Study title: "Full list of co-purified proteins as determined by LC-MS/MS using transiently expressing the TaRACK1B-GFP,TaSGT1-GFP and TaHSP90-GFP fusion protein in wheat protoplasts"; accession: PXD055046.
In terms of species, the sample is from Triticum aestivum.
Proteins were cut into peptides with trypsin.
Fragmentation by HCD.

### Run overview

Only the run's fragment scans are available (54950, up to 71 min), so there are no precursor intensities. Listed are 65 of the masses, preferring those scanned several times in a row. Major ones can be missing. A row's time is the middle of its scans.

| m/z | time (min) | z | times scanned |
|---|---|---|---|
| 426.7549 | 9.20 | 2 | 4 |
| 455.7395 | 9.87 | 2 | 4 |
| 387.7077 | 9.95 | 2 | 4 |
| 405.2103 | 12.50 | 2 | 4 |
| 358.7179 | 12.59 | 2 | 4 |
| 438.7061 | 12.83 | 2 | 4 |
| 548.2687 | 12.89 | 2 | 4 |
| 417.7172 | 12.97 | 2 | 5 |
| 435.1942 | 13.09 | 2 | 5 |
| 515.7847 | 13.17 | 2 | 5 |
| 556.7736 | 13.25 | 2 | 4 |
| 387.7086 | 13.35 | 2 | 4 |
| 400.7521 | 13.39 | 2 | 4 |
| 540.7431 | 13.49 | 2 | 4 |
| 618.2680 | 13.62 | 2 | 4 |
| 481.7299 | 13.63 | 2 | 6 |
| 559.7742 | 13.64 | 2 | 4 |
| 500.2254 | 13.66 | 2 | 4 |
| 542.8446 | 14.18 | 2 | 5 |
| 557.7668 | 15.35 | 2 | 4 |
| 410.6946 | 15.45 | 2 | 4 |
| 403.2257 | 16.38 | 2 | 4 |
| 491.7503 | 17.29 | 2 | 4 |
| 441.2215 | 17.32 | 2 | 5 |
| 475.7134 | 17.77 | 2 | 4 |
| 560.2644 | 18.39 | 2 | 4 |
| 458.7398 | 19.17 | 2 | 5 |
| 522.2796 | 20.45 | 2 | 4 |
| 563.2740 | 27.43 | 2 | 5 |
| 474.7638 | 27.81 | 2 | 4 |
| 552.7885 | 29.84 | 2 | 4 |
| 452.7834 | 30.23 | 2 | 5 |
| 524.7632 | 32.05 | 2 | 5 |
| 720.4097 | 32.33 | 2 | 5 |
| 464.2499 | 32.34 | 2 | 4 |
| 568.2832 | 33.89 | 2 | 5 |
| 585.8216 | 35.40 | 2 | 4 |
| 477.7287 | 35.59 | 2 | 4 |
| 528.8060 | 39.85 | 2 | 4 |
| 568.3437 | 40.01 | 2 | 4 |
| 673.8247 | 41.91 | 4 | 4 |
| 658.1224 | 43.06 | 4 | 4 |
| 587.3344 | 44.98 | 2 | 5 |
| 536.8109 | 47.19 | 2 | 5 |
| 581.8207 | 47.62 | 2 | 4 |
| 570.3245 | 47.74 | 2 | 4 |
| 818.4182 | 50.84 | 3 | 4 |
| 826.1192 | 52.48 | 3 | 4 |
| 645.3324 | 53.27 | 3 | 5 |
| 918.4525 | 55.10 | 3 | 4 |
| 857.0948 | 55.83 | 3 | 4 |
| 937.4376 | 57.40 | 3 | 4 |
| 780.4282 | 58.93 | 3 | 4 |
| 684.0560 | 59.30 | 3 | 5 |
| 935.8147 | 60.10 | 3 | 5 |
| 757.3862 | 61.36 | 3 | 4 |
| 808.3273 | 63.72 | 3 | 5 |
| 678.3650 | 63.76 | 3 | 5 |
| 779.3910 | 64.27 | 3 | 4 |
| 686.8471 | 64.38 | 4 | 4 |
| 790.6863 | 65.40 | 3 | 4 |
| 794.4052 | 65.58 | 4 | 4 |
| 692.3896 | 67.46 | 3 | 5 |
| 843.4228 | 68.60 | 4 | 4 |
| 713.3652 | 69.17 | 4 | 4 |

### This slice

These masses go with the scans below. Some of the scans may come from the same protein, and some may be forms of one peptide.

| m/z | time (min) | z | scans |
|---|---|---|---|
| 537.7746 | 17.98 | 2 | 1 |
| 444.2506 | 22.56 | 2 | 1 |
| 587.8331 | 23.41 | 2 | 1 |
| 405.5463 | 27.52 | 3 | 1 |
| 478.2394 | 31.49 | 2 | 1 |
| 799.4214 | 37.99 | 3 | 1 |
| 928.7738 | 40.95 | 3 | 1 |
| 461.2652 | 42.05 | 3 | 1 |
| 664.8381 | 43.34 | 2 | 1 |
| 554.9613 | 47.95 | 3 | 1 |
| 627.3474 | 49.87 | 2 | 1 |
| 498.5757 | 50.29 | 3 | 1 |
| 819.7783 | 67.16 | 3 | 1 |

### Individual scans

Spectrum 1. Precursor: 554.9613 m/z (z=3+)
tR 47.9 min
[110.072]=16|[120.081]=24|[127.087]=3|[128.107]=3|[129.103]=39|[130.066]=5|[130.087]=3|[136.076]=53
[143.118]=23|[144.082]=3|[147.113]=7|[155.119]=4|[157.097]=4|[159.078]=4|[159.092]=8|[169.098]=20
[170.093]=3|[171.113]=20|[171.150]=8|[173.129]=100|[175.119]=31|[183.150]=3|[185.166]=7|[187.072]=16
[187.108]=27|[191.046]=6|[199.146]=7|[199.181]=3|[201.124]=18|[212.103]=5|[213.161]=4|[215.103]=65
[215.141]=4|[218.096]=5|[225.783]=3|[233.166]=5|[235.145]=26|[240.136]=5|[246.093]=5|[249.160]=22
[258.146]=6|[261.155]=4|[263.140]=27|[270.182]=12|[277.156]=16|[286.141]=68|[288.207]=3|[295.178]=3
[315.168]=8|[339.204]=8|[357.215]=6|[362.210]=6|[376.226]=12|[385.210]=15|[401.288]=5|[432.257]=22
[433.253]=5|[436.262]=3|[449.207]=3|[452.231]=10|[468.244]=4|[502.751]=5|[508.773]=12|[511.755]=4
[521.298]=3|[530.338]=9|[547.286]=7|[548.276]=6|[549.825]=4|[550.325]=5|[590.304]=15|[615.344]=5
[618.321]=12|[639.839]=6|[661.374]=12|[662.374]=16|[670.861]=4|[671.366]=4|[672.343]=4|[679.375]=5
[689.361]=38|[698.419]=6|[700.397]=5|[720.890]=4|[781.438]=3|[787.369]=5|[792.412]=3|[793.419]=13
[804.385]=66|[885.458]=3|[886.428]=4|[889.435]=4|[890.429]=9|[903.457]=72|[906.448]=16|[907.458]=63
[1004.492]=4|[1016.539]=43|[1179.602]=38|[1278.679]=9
Rank 1: VDAVVYLVDAADKER - 99%
Protein: GTP-binding protein SAR1A (CFC21_046895, A0A9R1FWC8)
Interpreted peaks: imm(Y) at 136.076; internal AV-CO at 143.118; internal DA-CO at 159.078; internal AV at 171.113; internal VV-CO at 171.150; y1 at 175.119; internal LV-CO at 185.166; internal DA at 187.072; a2 at 187.108; internal VV at 199.146; internal LV at 213.161; b2 at 215.103; internal VY-CO at 235.145; internal YL-CO at 249.160; a3 at 258.146; internal VY at 263.140; internal AVV at 270.182; internal YL at 277.156; b3 at 286.141; internal ADK at 315.168; a4 at 357.215; internal VVY at 362.210; internal VYL at 376.226; b4 at 385.210; y3 at 432.257; y8++ at 452.231; y9++ at 508.773; y4 at 547.286; y10++ at 590.304; y5 at 618.321; y11++ at 639.839; y6 at 689.361; y7 at 804.385; y8-NH3 at 886.428; y8 at 903.457; y9 at 1016.539; y10 at 1179.602; y11 at 1278.679

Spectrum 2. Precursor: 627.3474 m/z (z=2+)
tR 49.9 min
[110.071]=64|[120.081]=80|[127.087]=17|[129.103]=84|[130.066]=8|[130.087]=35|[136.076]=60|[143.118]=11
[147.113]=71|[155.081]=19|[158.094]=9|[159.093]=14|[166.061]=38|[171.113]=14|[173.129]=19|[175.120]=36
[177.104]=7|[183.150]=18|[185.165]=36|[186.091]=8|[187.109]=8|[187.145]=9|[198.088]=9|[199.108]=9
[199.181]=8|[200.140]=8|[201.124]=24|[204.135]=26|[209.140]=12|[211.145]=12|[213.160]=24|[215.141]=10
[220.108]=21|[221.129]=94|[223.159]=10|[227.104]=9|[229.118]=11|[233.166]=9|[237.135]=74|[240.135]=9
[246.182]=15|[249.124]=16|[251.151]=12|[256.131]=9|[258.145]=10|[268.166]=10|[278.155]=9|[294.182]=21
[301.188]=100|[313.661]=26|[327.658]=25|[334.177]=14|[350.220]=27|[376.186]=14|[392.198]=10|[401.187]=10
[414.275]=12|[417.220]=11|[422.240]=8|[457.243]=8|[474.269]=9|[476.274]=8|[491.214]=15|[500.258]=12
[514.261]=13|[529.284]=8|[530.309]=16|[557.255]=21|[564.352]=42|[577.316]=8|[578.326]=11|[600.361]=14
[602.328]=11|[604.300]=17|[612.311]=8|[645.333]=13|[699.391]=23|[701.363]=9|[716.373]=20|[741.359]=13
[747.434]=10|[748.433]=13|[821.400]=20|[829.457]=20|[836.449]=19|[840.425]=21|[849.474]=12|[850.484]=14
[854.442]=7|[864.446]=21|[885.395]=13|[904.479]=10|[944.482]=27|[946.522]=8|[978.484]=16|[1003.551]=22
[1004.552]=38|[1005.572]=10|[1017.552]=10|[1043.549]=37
Rank 1: VHLFDIDIPGK - 99%
Protein: CN hydrolase domain-containing protein (LOC123093358, A0A3B6IV90)
Interpreted peaks: imm(H) at 110.071; imm(F) at 120.081; y1-H2O at 129.103; y1-NH3 at 130.087; y1 at 147.113; y2-NH3 at 187.109; y2 at 204.135; a2 at 209.140; b2 at 237.135; internal IPG at 268.166; y3 at 301.188; b3 at 350.220; internal LFD at 376.186; y4 at 414.275; internal FDID at 491.214; b5 at 612.311; b7 at 840.425; y8 at 904.479

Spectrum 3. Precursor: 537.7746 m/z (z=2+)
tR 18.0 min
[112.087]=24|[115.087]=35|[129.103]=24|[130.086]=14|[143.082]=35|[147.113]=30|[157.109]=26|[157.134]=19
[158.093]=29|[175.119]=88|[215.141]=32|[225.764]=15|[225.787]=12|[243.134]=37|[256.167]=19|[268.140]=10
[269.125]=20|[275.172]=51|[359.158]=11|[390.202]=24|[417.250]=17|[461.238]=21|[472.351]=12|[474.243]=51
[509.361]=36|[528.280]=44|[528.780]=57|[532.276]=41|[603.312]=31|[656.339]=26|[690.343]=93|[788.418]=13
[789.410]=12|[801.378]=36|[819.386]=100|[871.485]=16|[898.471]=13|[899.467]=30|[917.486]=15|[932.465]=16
Rank 1: AAIESAAADGAK - 99%
Protein: CN hydrolase domain-containing protein (LOC123093358, A0A3B6IV90)
Interpreted peaks: a2 at 115.087; y1-H2O at 129.103; y1-NH3 at 130.086; b2 at 143.082; y1 at 147.113; internal IE-CO at 215.141; internal IE at 243.134; b3 at 256.167; y3 at 275.172; internal ESAA at 359.158; y4 at 390.202; y5 at 461.238; y6 at 532.276; y7 at 603.312; y8 at 690.343; y9-H2O at 801.378; y9 at 819.386; y10 at 932.465

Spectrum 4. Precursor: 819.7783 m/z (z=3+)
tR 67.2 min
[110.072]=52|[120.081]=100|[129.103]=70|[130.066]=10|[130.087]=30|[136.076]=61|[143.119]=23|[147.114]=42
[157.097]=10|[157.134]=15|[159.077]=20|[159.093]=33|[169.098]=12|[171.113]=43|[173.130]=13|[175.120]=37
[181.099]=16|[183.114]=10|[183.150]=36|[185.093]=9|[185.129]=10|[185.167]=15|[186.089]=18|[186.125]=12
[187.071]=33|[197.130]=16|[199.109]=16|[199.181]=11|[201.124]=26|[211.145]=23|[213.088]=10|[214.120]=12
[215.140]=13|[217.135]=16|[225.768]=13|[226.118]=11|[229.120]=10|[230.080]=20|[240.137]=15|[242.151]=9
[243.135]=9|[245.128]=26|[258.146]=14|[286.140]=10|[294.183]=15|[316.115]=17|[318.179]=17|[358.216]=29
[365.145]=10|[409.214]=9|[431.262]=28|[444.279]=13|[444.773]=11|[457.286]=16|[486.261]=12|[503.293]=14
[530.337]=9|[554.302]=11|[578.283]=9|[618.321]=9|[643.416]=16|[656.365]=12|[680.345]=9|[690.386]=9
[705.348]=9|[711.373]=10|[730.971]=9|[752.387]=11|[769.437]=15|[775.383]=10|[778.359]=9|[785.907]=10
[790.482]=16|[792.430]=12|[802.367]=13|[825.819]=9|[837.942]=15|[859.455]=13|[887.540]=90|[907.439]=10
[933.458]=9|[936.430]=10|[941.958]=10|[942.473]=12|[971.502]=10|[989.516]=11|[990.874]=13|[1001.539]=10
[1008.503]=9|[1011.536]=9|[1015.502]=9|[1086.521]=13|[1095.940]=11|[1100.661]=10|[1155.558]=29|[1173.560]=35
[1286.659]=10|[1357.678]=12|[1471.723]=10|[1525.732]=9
Rank 1: KELDGLLSDDSLANVPFLVLGNK - 99%
Protein: GTP-binding protein SAR1A (CFC21_046895, A0A9R1FWC8)
Interpreted peaks: imm(F) at 120.081; y1-H2O at 129.103; y1-NH3 at 130.087; y1 at 147.114; b2-H2O at 240.137; b2 at 258.146; internal LDG at 286.140; y3 at 318.179; internal PFL at 358.216; y4 at 431.262; y8++ at 444.279; internal VPFL at 457.286; b4 at 486.261; y5 at 530.337; b11-H2O++ at 578.283; y6 at 643.416; b6 at 656.365; b7 at 769.437; b15++ at 785.907; y7 at 790.482; y15-H2O++ at 792.430; y8 at 887.540; b9 at 971.502; b10 at 1086.521; y10 at 1100.661; b11-H2O at 1155.558; b11 at 1173.560; b12 at 1286.659; b13 at 1357.678; b14 at 1471.723

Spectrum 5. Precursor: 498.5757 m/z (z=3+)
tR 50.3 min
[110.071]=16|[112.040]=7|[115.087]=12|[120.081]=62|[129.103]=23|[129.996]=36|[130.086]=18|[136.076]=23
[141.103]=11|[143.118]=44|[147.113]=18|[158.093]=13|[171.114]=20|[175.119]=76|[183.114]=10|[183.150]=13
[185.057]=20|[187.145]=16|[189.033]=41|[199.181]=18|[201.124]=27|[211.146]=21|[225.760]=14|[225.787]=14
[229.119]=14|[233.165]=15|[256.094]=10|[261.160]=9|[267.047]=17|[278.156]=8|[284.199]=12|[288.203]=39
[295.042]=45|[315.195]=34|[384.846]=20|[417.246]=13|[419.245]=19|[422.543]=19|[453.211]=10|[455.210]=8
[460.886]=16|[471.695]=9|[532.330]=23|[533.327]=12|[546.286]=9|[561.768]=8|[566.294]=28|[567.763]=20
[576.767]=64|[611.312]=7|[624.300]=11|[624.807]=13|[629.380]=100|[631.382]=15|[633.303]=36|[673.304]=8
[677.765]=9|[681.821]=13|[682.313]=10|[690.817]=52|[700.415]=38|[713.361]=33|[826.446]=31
Rank 1: IDIPIAASEEELR with a calcium ion in place of two protons (+37.947 Da); the site is not settled - 90%
Protein: GTP-binding protein SAR1A (CFC21_046895, A0A9R1FWC8)
Interpreted peaks: y1-NH3 at 158.093; y1 at 175.119; a2 at 201.124; b2 at 229.119; y2 at 288.203; y10+++ at 384.846; y3 at 417.246; y8++ at 471.695; y4 at 546.286; y10-H2O++ at 567.763; y10++ at 576.767; y11-H2O++ at 624.300; y11-H2O++ iso1 at 624.807; y11++ at 633.303; y12-H2O++ at 681.821; y12-NH3++ at 682.313; y12++ at 690.817

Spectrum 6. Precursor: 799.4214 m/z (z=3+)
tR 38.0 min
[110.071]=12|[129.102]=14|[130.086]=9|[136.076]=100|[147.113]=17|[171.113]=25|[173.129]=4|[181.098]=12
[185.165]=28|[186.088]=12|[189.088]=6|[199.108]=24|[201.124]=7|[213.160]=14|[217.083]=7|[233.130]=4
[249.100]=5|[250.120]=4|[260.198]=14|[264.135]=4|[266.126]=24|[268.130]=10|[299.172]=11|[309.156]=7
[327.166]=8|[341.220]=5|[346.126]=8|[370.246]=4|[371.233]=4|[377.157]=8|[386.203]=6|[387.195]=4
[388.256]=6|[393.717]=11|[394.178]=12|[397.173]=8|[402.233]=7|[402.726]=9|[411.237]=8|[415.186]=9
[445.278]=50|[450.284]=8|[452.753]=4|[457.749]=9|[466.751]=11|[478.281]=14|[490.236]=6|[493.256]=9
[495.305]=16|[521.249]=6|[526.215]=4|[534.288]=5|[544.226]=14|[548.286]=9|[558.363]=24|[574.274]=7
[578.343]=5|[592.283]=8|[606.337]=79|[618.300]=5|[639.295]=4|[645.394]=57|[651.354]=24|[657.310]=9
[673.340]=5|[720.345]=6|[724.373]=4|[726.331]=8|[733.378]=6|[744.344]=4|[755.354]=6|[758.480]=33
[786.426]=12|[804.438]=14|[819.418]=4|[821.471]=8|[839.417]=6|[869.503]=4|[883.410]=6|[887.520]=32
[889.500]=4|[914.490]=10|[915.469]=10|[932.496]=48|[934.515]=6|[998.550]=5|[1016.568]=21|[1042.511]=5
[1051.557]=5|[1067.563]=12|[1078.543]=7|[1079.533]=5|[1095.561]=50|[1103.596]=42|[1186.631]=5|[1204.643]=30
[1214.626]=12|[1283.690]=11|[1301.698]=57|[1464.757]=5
Rank 1: LVQHQPTQYPTSEELSIGQIK - 99%
Protein: GTP-binding protein SAR1A (CFC21_046895, A0A9R1FWC8)
Interpreted peaks: imm(H) at 110.071; y1-H2O at 129.102; y1-NH3 at 130.086; imm(Y) at 136.076; y1 at 147.113; internal IG at 171.113; internal LS-CO at 173.129; internal PT-H2O at 181.098; a2 at 185.165; internal GQ at 186.088; internal TS at 189.088; internal PT at 199.108; internal LS at 201.124; b2 at 213.160; internal SE at 217.083; y2 at 260.198; internal QH at 266.126; internal IGQ at 299.172; internal QPT-H2O at 309.156; internal QPT at 327.166; b3 at 341.220; internal SEE at 346.126; y3-H2O at 370.246; y3-NH3 at 371.233; internal SIGQ at 386.203; y3 at 388.256; b7-H2O++ at 393.717; b7++ at 402.726; internal PTSE at 415.186; y4 at 445.278; a4 at 450.284; b8-H2O++ at 457.749; b8++ at 466.751; b4 at 478.281; internal VQHQ at 493.256; internal PTSEE at 544.226; b9++ at 548.286; y5 at 558.363; a5 at 578.343; b5 at 606.337; y6 at 645.394; y12++ at 651.354; internal PTSEEL at 657.310; y13-NH3++ at 724.373; y7 at 758.480; b7-H2O at 786.426; b7 at 804.438; y8-H2O at 869.503; y8 at 887.520; b8-H2O at 914.490; b8-NH3 at 915.469; b8 at 932.496; y9-H2O at 998.550; y9 at 1016.568; a9 at 1067.563; b9-NH3 at 1078.543; b9 at 1095.561; y10 at 1103.596; y11-H2O at 1186.631; y11 at 1204.643; y12-H2O at 1283.690; y12 at 1301.698; y13 at 1464.757

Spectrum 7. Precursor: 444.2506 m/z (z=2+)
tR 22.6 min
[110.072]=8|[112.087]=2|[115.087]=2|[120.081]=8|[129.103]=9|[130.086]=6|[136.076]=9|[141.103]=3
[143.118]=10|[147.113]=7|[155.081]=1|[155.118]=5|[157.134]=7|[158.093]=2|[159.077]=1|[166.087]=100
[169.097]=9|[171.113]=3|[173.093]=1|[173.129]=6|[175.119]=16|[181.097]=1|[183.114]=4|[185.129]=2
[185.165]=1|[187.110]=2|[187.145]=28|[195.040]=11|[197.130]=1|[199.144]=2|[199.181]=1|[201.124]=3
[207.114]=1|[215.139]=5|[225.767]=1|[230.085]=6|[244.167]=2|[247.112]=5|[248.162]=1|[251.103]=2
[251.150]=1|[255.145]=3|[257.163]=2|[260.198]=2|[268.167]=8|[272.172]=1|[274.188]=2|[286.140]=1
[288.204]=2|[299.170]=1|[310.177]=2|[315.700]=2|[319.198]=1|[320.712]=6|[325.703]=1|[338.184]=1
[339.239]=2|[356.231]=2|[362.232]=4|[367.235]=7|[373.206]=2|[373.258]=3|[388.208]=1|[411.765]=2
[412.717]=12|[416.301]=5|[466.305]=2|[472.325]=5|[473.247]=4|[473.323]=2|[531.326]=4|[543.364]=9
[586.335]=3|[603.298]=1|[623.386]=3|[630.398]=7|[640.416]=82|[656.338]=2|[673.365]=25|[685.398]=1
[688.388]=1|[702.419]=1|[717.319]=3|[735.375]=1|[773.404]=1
Rank 1: TLSLNSPR - 75%
Protein: Ataxin-2 C-terminal domain-containing protein (A0A3B6C116), if the peptide is right
Interpreted peaks: imm(R-NH3) at 112.087; y1-NH3 at 158.093; y1 at 175.119; a2 at 187.145; b2-H2O at 197.130; b2 at 215.139; y2-NH3 at 255.145; y2 at 272.172; y4 at 473.247; y5 at 586.335; y6-NH3 at 656.338; y6 at 673.365
Looks chimeric with: VM[Oxidation]PAVVVR (2+), giving b2 at 247.112; y2 at 274.188; y3 at 373.258; y4 at 472.325; y5 at 543.364; y6 at 640.416

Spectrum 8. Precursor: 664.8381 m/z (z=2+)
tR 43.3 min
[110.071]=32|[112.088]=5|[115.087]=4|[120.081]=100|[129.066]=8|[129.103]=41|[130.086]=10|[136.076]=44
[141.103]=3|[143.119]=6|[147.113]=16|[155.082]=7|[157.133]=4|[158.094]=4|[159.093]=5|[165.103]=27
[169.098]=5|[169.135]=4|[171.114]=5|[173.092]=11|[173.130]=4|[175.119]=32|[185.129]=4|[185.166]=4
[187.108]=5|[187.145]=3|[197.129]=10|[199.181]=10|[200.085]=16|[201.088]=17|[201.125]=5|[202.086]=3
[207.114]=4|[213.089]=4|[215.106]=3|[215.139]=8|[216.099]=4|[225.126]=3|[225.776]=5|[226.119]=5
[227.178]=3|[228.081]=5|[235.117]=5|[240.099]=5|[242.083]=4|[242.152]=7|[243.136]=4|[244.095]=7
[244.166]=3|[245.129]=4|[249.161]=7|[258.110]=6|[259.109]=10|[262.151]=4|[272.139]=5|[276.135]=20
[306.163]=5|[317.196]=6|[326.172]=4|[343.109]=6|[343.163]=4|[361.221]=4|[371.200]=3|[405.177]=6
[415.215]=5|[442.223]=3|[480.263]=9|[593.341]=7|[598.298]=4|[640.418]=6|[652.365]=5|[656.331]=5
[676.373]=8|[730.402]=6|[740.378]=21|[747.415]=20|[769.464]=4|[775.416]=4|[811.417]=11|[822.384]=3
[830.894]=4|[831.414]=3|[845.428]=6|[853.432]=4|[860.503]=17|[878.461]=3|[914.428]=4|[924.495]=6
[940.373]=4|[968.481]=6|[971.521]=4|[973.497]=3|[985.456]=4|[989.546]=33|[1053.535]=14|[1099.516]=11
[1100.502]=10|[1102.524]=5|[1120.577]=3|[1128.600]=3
Rank 1: FQELAM[Oxidation]LYAAR - 99%
Protein: CN hydrolase domain-containing protein (LOC123093358, A0A3B6IV90)
Interpreted peaks: imm(R-NH3) at 112.088; imm(F) at 120.081; imm(Y) at 136.076; y1-NH3 at 158.094; y1 at 175.119; b2-NH3 at 259.109; b2 at 276.135; y3 at 317.196; b3 at 405.177; y4 at 480.263; y5 at 593.341; p-NH3++ at 656.331; y6 at 740.378; y7-CH4SO at 747.415; y7 at 811.417; b7-H2O at 831.414; y8-CH4SO at 860.503; y8 at 924.495; y9-CH4SO at 989.546; y9 at 1053.535

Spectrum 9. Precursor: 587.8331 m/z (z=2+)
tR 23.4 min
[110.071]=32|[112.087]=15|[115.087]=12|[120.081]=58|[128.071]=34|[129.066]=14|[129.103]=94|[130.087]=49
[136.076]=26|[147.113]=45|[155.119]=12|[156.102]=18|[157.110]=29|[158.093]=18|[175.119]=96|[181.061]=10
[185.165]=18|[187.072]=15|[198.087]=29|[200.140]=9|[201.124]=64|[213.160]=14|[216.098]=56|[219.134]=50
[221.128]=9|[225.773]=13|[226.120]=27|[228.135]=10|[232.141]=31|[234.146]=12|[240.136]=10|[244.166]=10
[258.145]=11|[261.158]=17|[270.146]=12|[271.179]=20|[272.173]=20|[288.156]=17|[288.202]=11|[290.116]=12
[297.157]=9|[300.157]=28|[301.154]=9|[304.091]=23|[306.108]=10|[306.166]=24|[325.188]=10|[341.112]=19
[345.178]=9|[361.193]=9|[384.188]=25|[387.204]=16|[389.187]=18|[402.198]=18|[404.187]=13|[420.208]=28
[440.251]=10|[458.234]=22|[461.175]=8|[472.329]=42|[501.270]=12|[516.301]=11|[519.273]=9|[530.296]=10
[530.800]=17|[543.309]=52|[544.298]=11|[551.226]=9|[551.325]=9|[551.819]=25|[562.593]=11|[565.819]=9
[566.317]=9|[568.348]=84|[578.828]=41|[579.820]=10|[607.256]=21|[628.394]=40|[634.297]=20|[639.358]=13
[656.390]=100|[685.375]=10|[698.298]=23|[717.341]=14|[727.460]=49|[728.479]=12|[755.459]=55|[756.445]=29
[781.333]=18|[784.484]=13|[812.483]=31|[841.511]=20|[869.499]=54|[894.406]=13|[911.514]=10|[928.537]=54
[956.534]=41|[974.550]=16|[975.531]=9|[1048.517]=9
Rank 1: SLQITLVGGSIS - 98%
Protein: CN hydrolase domain-containing protein (LOC123093358, A0A3B6IV90)
Interpreted peaks: b2 at 201.124; y2 at 219.134; internal GSI at 258.145; y3-H2O at 288.156; y3 at 306.166; y4-H2O at 345.178; y5-H2O at 402.198; y5 at 420.208; y6-H2O at 501.270; y6 at 519.273; b5 at 543.309; p-H2O++ at 578.828; a6 at 628.394; b6-NH3 at 639.358; b6 at 656.390; b7 at 755.459; a8 at 784.484; b8 at 812.483; a9 at 841.511; b9 at 869.499; a10 at 928.537; b10 at 956.534; y10 at 974.550

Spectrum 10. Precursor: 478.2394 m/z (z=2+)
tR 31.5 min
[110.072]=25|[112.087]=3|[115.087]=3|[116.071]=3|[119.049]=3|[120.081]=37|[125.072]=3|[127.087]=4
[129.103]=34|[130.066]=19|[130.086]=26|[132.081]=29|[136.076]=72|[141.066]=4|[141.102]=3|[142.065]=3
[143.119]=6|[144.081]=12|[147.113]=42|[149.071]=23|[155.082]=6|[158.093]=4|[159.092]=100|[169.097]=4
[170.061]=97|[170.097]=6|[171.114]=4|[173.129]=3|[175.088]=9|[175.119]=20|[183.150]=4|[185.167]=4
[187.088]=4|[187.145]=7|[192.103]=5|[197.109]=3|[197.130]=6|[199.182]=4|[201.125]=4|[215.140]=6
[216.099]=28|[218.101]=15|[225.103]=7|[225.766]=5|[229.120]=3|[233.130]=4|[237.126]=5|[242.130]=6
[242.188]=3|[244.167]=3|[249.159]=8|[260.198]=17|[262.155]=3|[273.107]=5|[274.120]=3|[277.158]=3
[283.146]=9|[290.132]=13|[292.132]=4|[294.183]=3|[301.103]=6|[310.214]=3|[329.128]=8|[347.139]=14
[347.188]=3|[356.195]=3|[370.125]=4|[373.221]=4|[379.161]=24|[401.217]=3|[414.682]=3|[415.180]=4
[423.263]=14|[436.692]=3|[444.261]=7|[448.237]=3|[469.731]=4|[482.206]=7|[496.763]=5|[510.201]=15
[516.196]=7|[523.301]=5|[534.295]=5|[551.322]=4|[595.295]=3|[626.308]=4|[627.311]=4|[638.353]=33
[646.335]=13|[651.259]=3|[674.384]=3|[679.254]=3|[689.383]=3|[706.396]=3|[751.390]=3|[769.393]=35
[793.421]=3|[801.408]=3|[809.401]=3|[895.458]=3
Rank 1: WMSQYIK - 65%; else WMSQYLK - 35%
Protein: GTP-binding protein SAR1A (CFC21_046895, A0A9R1FWC8)
Interpreted peaks for the leading candidate: y1-H2O at 129.103; y1-NH3 at 130.086; imm(Y) at 136.076; y1 at 147.113; imm(W) at 159.092; y2-H2O at 242.188; y2 at 260.198; a2 at 290.132; internal MSQ-H2O at 329.128; internal MSQ at 347.139; internal SQY at 379.161; y3 at 423.263; p-NH3++ at 469.731; internal MSQY at 510.201; b4-NH3 at 516.196; y4-NH3 at 534.295; y4 at 551.322; y5 at 638.353; b5-NH3 at 679.254; y6-H2O at 751.390; y6 at 769.393

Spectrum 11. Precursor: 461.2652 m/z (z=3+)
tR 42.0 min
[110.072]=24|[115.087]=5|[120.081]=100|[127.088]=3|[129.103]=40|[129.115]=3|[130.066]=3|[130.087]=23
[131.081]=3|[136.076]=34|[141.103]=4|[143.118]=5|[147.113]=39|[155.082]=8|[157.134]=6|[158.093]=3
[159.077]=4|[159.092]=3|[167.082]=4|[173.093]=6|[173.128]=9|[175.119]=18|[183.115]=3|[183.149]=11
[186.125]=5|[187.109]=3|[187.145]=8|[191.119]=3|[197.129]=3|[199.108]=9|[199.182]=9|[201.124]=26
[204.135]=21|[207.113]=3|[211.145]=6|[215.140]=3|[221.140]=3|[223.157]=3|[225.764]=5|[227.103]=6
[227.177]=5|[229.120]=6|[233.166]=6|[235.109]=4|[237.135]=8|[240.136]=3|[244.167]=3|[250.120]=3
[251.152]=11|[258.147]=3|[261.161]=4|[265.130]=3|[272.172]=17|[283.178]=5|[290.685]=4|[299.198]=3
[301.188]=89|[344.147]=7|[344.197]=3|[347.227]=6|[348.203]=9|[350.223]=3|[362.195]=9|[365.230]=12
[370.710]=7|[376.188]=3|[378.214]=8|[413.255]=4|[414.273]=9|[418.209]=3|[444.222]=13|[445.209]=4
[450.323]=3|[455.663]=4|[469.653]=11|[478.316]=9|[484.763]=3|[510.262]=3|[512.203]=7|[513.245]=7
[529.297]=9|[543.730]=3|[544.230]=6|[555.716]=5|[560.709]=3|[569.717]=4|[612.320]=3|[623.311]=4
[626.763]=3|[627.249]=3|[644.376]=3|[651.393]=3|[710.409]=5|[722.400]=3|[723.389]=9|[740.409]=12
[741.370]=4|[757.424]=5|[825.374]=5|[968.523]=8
Compared with scan 2, the neutral mass is about 128.09 Da heavier. Recurring here: that scan's y1, y2, y3 and y4. Shifted by that mass: that scan's b2 to 365.230 (b3 here), b3 to 478.316 (b4 here), b5 to 740.409 (b6 here), b7 to 968.523 (b8 here).
Rank 1: KVHLFDIDIPGK - 99%
Protein: CN hydrolase domain-containing protein (LOC123093358, A0A3B6IV90)
Interpreted peaks: imm(H) at 110.072; imm(F) at 120.081; internal PG-CO at 127.088; y1-H2O at 129.103; y1-NH3 at 130.087; y1 at 147.113; internal PG at 155.082; b3++ at 183.115; y2-H2O at 186.125; y2-NH3 at 187.109; internal DI-CO at 201.124; y2 at 204.135; b2-NH3 at 211.145; internal HL-CO at 223.157; internal DI at 229.120; internal LF-CO at 233.166; internal VH at 237.135; internal HL at 251.152; internal LF at 261.161; y3-H2O at 283.178; y3 at 301.188; internal DID at 344.147; b3-NH3 at 348.203; b6-NH3++ at 362.195; b3 at 365.230; b6++ at 370.710; internal LFD at 376.188; y4 at 414.273; a4 at 450.323; b4 at 478.316; b8++ at 484.763; internal HLFD at 513.245; y5 at 529.297; b6-H2O at 722.400; b6-NH3 at 723.389; b6 at 740.409; b8 at 968.523

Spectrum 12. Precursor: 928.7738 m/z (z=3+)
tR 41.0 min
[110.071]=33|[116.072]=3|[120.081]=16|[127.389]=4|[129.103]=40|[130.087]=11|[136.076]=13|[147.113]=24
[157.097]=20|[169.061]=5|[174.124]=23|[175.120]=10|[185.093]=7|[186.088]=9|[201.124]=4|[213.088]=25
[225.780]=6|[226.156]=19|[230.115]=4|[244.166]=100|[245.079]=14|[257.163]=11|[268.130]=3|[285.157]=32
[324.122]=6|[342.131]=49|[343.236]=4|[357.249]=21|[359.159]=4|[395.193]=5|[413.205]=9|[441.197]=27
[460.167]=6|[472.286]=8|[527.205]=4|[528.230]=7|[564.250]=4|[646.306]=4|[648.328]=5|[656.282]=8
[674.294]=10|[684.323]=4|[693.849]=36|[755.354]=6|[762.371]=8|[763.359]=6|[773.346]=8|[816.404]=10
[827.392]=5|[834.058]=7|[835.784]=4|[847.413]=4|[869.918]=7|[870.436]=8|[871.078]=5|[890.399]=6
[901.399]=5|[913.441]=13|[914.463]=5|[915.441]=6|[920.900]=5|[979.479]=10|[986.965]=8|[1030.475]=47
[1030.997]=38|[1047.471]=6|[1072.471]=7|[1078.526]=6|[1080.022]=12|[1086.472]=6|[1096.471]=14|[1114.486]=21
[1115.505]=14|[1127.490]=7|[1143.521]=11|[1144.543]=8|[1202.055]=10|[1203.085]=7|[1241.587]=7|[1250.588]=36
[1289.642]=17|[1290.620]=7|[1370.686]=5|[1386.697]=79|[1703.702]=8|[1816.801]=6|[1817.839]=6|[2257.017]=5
Rank 1: VGQPDEVSFSGASHPPNVYSQEDLPK - 99%
Protein: CTLH domain-containing protein (LOC123157229, A0A3B6SKX1)
Interpreted peaks: imm(H) at 110.071; imm(F) at 120.081; a2 at 129.103; y1-NH3 at 130.087; imm(Y) at 136.076; y1 at 147.113; b2 at 157.097; internal PD-CO at 185.093; internal GQ at 186.088; internal PD at 213.088; y2-H2O at 226.156; y2 at 244.166; internal DE at 245.079; a3 at 257.163; b3-NH3 at 268.130; b3 at 285.157; internal PDE-H2O at 324.122; internal PDE at 342.131; y3 at 357.249; internal PDEV at 441.197; internal SQED at 460.167; internal PDEVS at 528.230; y12++ at 693.849; y13++ at 762.371; y7 at 816.404; y23+++ at 834.058; y16++ at 869.918; y17++ at 913.441; y8 at 979.479; y18++ at 986.965; y19++ at 1030.475; y9 at 1078.526; y20++ at 1080.022; b11-NH3 at 1086.472; y21++ at 1144.543; y22++ at 1202.055; y23-H2O++ at 1241.587; y23++ at 1250.588; y11 at 1289.642; y12 at 1386.697

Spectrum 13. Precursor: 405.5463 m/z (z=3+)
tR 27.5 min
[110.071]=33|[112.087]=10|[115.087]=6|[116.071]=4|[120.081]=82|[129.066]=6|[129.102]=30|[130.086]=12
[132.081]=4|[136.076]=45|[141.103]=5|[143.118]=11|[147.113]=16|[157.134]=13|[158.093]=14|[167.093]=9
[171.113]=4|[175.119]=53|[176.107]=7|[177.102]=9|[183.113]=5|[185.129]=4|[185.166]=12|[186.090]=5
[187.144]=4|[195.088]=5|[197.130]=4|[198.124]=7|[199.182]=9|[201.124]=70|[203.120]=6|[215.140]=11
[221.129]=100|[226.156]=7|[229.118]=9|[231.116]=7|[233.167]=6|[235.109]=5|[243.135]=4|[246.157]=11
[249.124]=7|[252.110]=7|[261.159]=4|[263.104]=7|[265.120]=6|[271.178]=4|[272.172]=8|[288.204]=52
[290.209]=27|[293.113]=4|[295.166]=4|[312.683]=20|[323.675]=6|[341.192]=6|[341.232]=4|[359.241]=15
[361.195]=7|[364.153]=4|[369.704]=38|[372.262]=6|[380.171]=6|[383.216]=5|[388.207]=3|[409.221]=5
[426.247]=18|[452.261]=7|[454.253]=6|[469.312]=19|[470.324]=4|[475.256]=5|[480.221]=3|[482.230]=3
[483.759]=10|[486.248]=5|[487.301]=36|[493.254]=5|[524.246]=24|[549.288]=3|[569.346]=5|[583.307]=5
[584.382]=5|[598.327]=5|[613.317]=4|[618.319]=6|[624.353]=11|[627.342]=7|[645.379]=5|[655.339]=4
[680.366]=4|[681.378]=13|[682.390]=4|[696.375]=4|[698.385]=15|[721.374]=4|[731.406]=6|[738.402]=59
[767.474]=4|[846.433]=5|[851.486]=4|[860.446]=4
Rank 1: TFDLGGHQIAR - 99%
Protein: GTP-binding protein SAR1A (CFC21_046895, A0A9R1FWC8)
Interpreted peaks: imm(H) at 110.071; imm(R-NH3) at 112.087; imm(F) at 120.081; internal LG-CO at 143.118; internal IA-CO at 157.134; y1-NH3 at 158.093; internal GH-CO at 167.093; internal LG at 171.113; y1 at 175.119; internal IA at 185.129; internal GH at 195.088; internal DL-CO at 201.124; a2 at 221.129; internal DL at 229.118; b2-H2O at 231.116; internal FD-CO at 235.109; y2 at 246.157; b2 at 249.124; internal GGH at 252.110; internal FD at 263.104; y5++ at 312.683; y6++ at 341.192; y3-H2O at 341.232; y3 at 359.241; y7-NH3++ at 361.195; b3 at 364.153; y7++ at 369.704; internal GGHQ at 380.171; y8++ at 426.247; y9++ at 483.759; y4 at 487.301; y5 at 624.353; y6 at 681.378; y7-NH3 at 721.374; y7 at 738.402; y8 at 851.486

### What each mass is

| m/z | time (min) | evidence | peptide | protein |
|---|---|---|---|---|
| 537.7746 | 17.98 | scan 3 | AAIESAAADGAK | CN hydrolase domain-containing protein (A0A3B6IV90) |
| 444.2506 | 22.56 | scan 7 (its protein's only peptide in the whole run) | TLSLNSPR (uncertain) | Ataxin-2 C-terminal domain-containing protein (A0A3B6C116), if the peptide is right (rests on one peptide) |
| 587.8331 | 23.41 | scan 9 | SLQITLVGGSIS | CN hydrolase domain-containing protein (A0A3B6IV90) |
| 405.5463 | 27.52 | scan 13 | TFDLGGHQIAR | GTP-binding protein SAR1A (A0A9R1FWC8) |
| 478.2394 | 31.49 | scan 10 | WMSQYIK (I or L uncertain) | GTP-binding protein SAR1A (A0A9R1FWC8) |
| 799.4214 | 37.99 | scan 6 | LVQHQPTQYPTSEELSIGQIK | GTP-binding protein SAR1A (A0A9R1FWC8) |
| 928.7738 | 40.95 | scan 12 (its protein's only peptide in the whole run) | VGQPDEVSFSGASHPPNVYSQEDLPK | CTLH domain-containing protein (A0A3B6SKX1) (rests on one peptide) |
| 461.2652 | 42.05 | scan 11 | KVHLFDIDIPGK | CN hydrolase domain-containing protein (A0A3B6IV90) |
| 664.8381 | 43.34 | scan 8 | FQELAM[Oxidation]LYAAR | CN hydrolase domain-containing protein (A0A3B6IV90) |
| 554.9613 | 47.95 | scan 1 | VDAVVYLVDAADKER | GTP-binding protein SAR1A (A0A9R1FWC8) |
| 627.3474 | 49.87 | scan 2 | VHLFDIDIPGK | CN hydrolase domain-containing protein (A0A3B6IV90) |
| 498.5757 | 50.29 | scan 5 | IDIPIAASEEELR, carrying a calcium ion in place of two protons (+37.947 Da) at an undetermined site | GTP-binding protein SAR1A (A0A9R1FWC8) |
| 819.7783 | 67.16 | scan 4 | KELDGLLSDDSLANVPFLVLGNK | GTP-binding protein SAR1A (A0A9R1FWC8) |

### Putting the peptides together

- Scans 1, 4, 5, 6, 10 and 13: 6 peptides of GTP-binding protein SAR1A (CFC21_046895, A0A9R1FWC8). These scans cover residues 53-73, 76-86, 96-110, 116-151 and 195-201 of its 201 residues.
- Scans 2, 3, 8, 9 and 11: 5 peptides of CN hydrolase domain-containing protein (LOC123093358, A0A3B6IV90). These scans cover residues 89-100, 143-154, 180-191 and 226-236 of its 348 residues.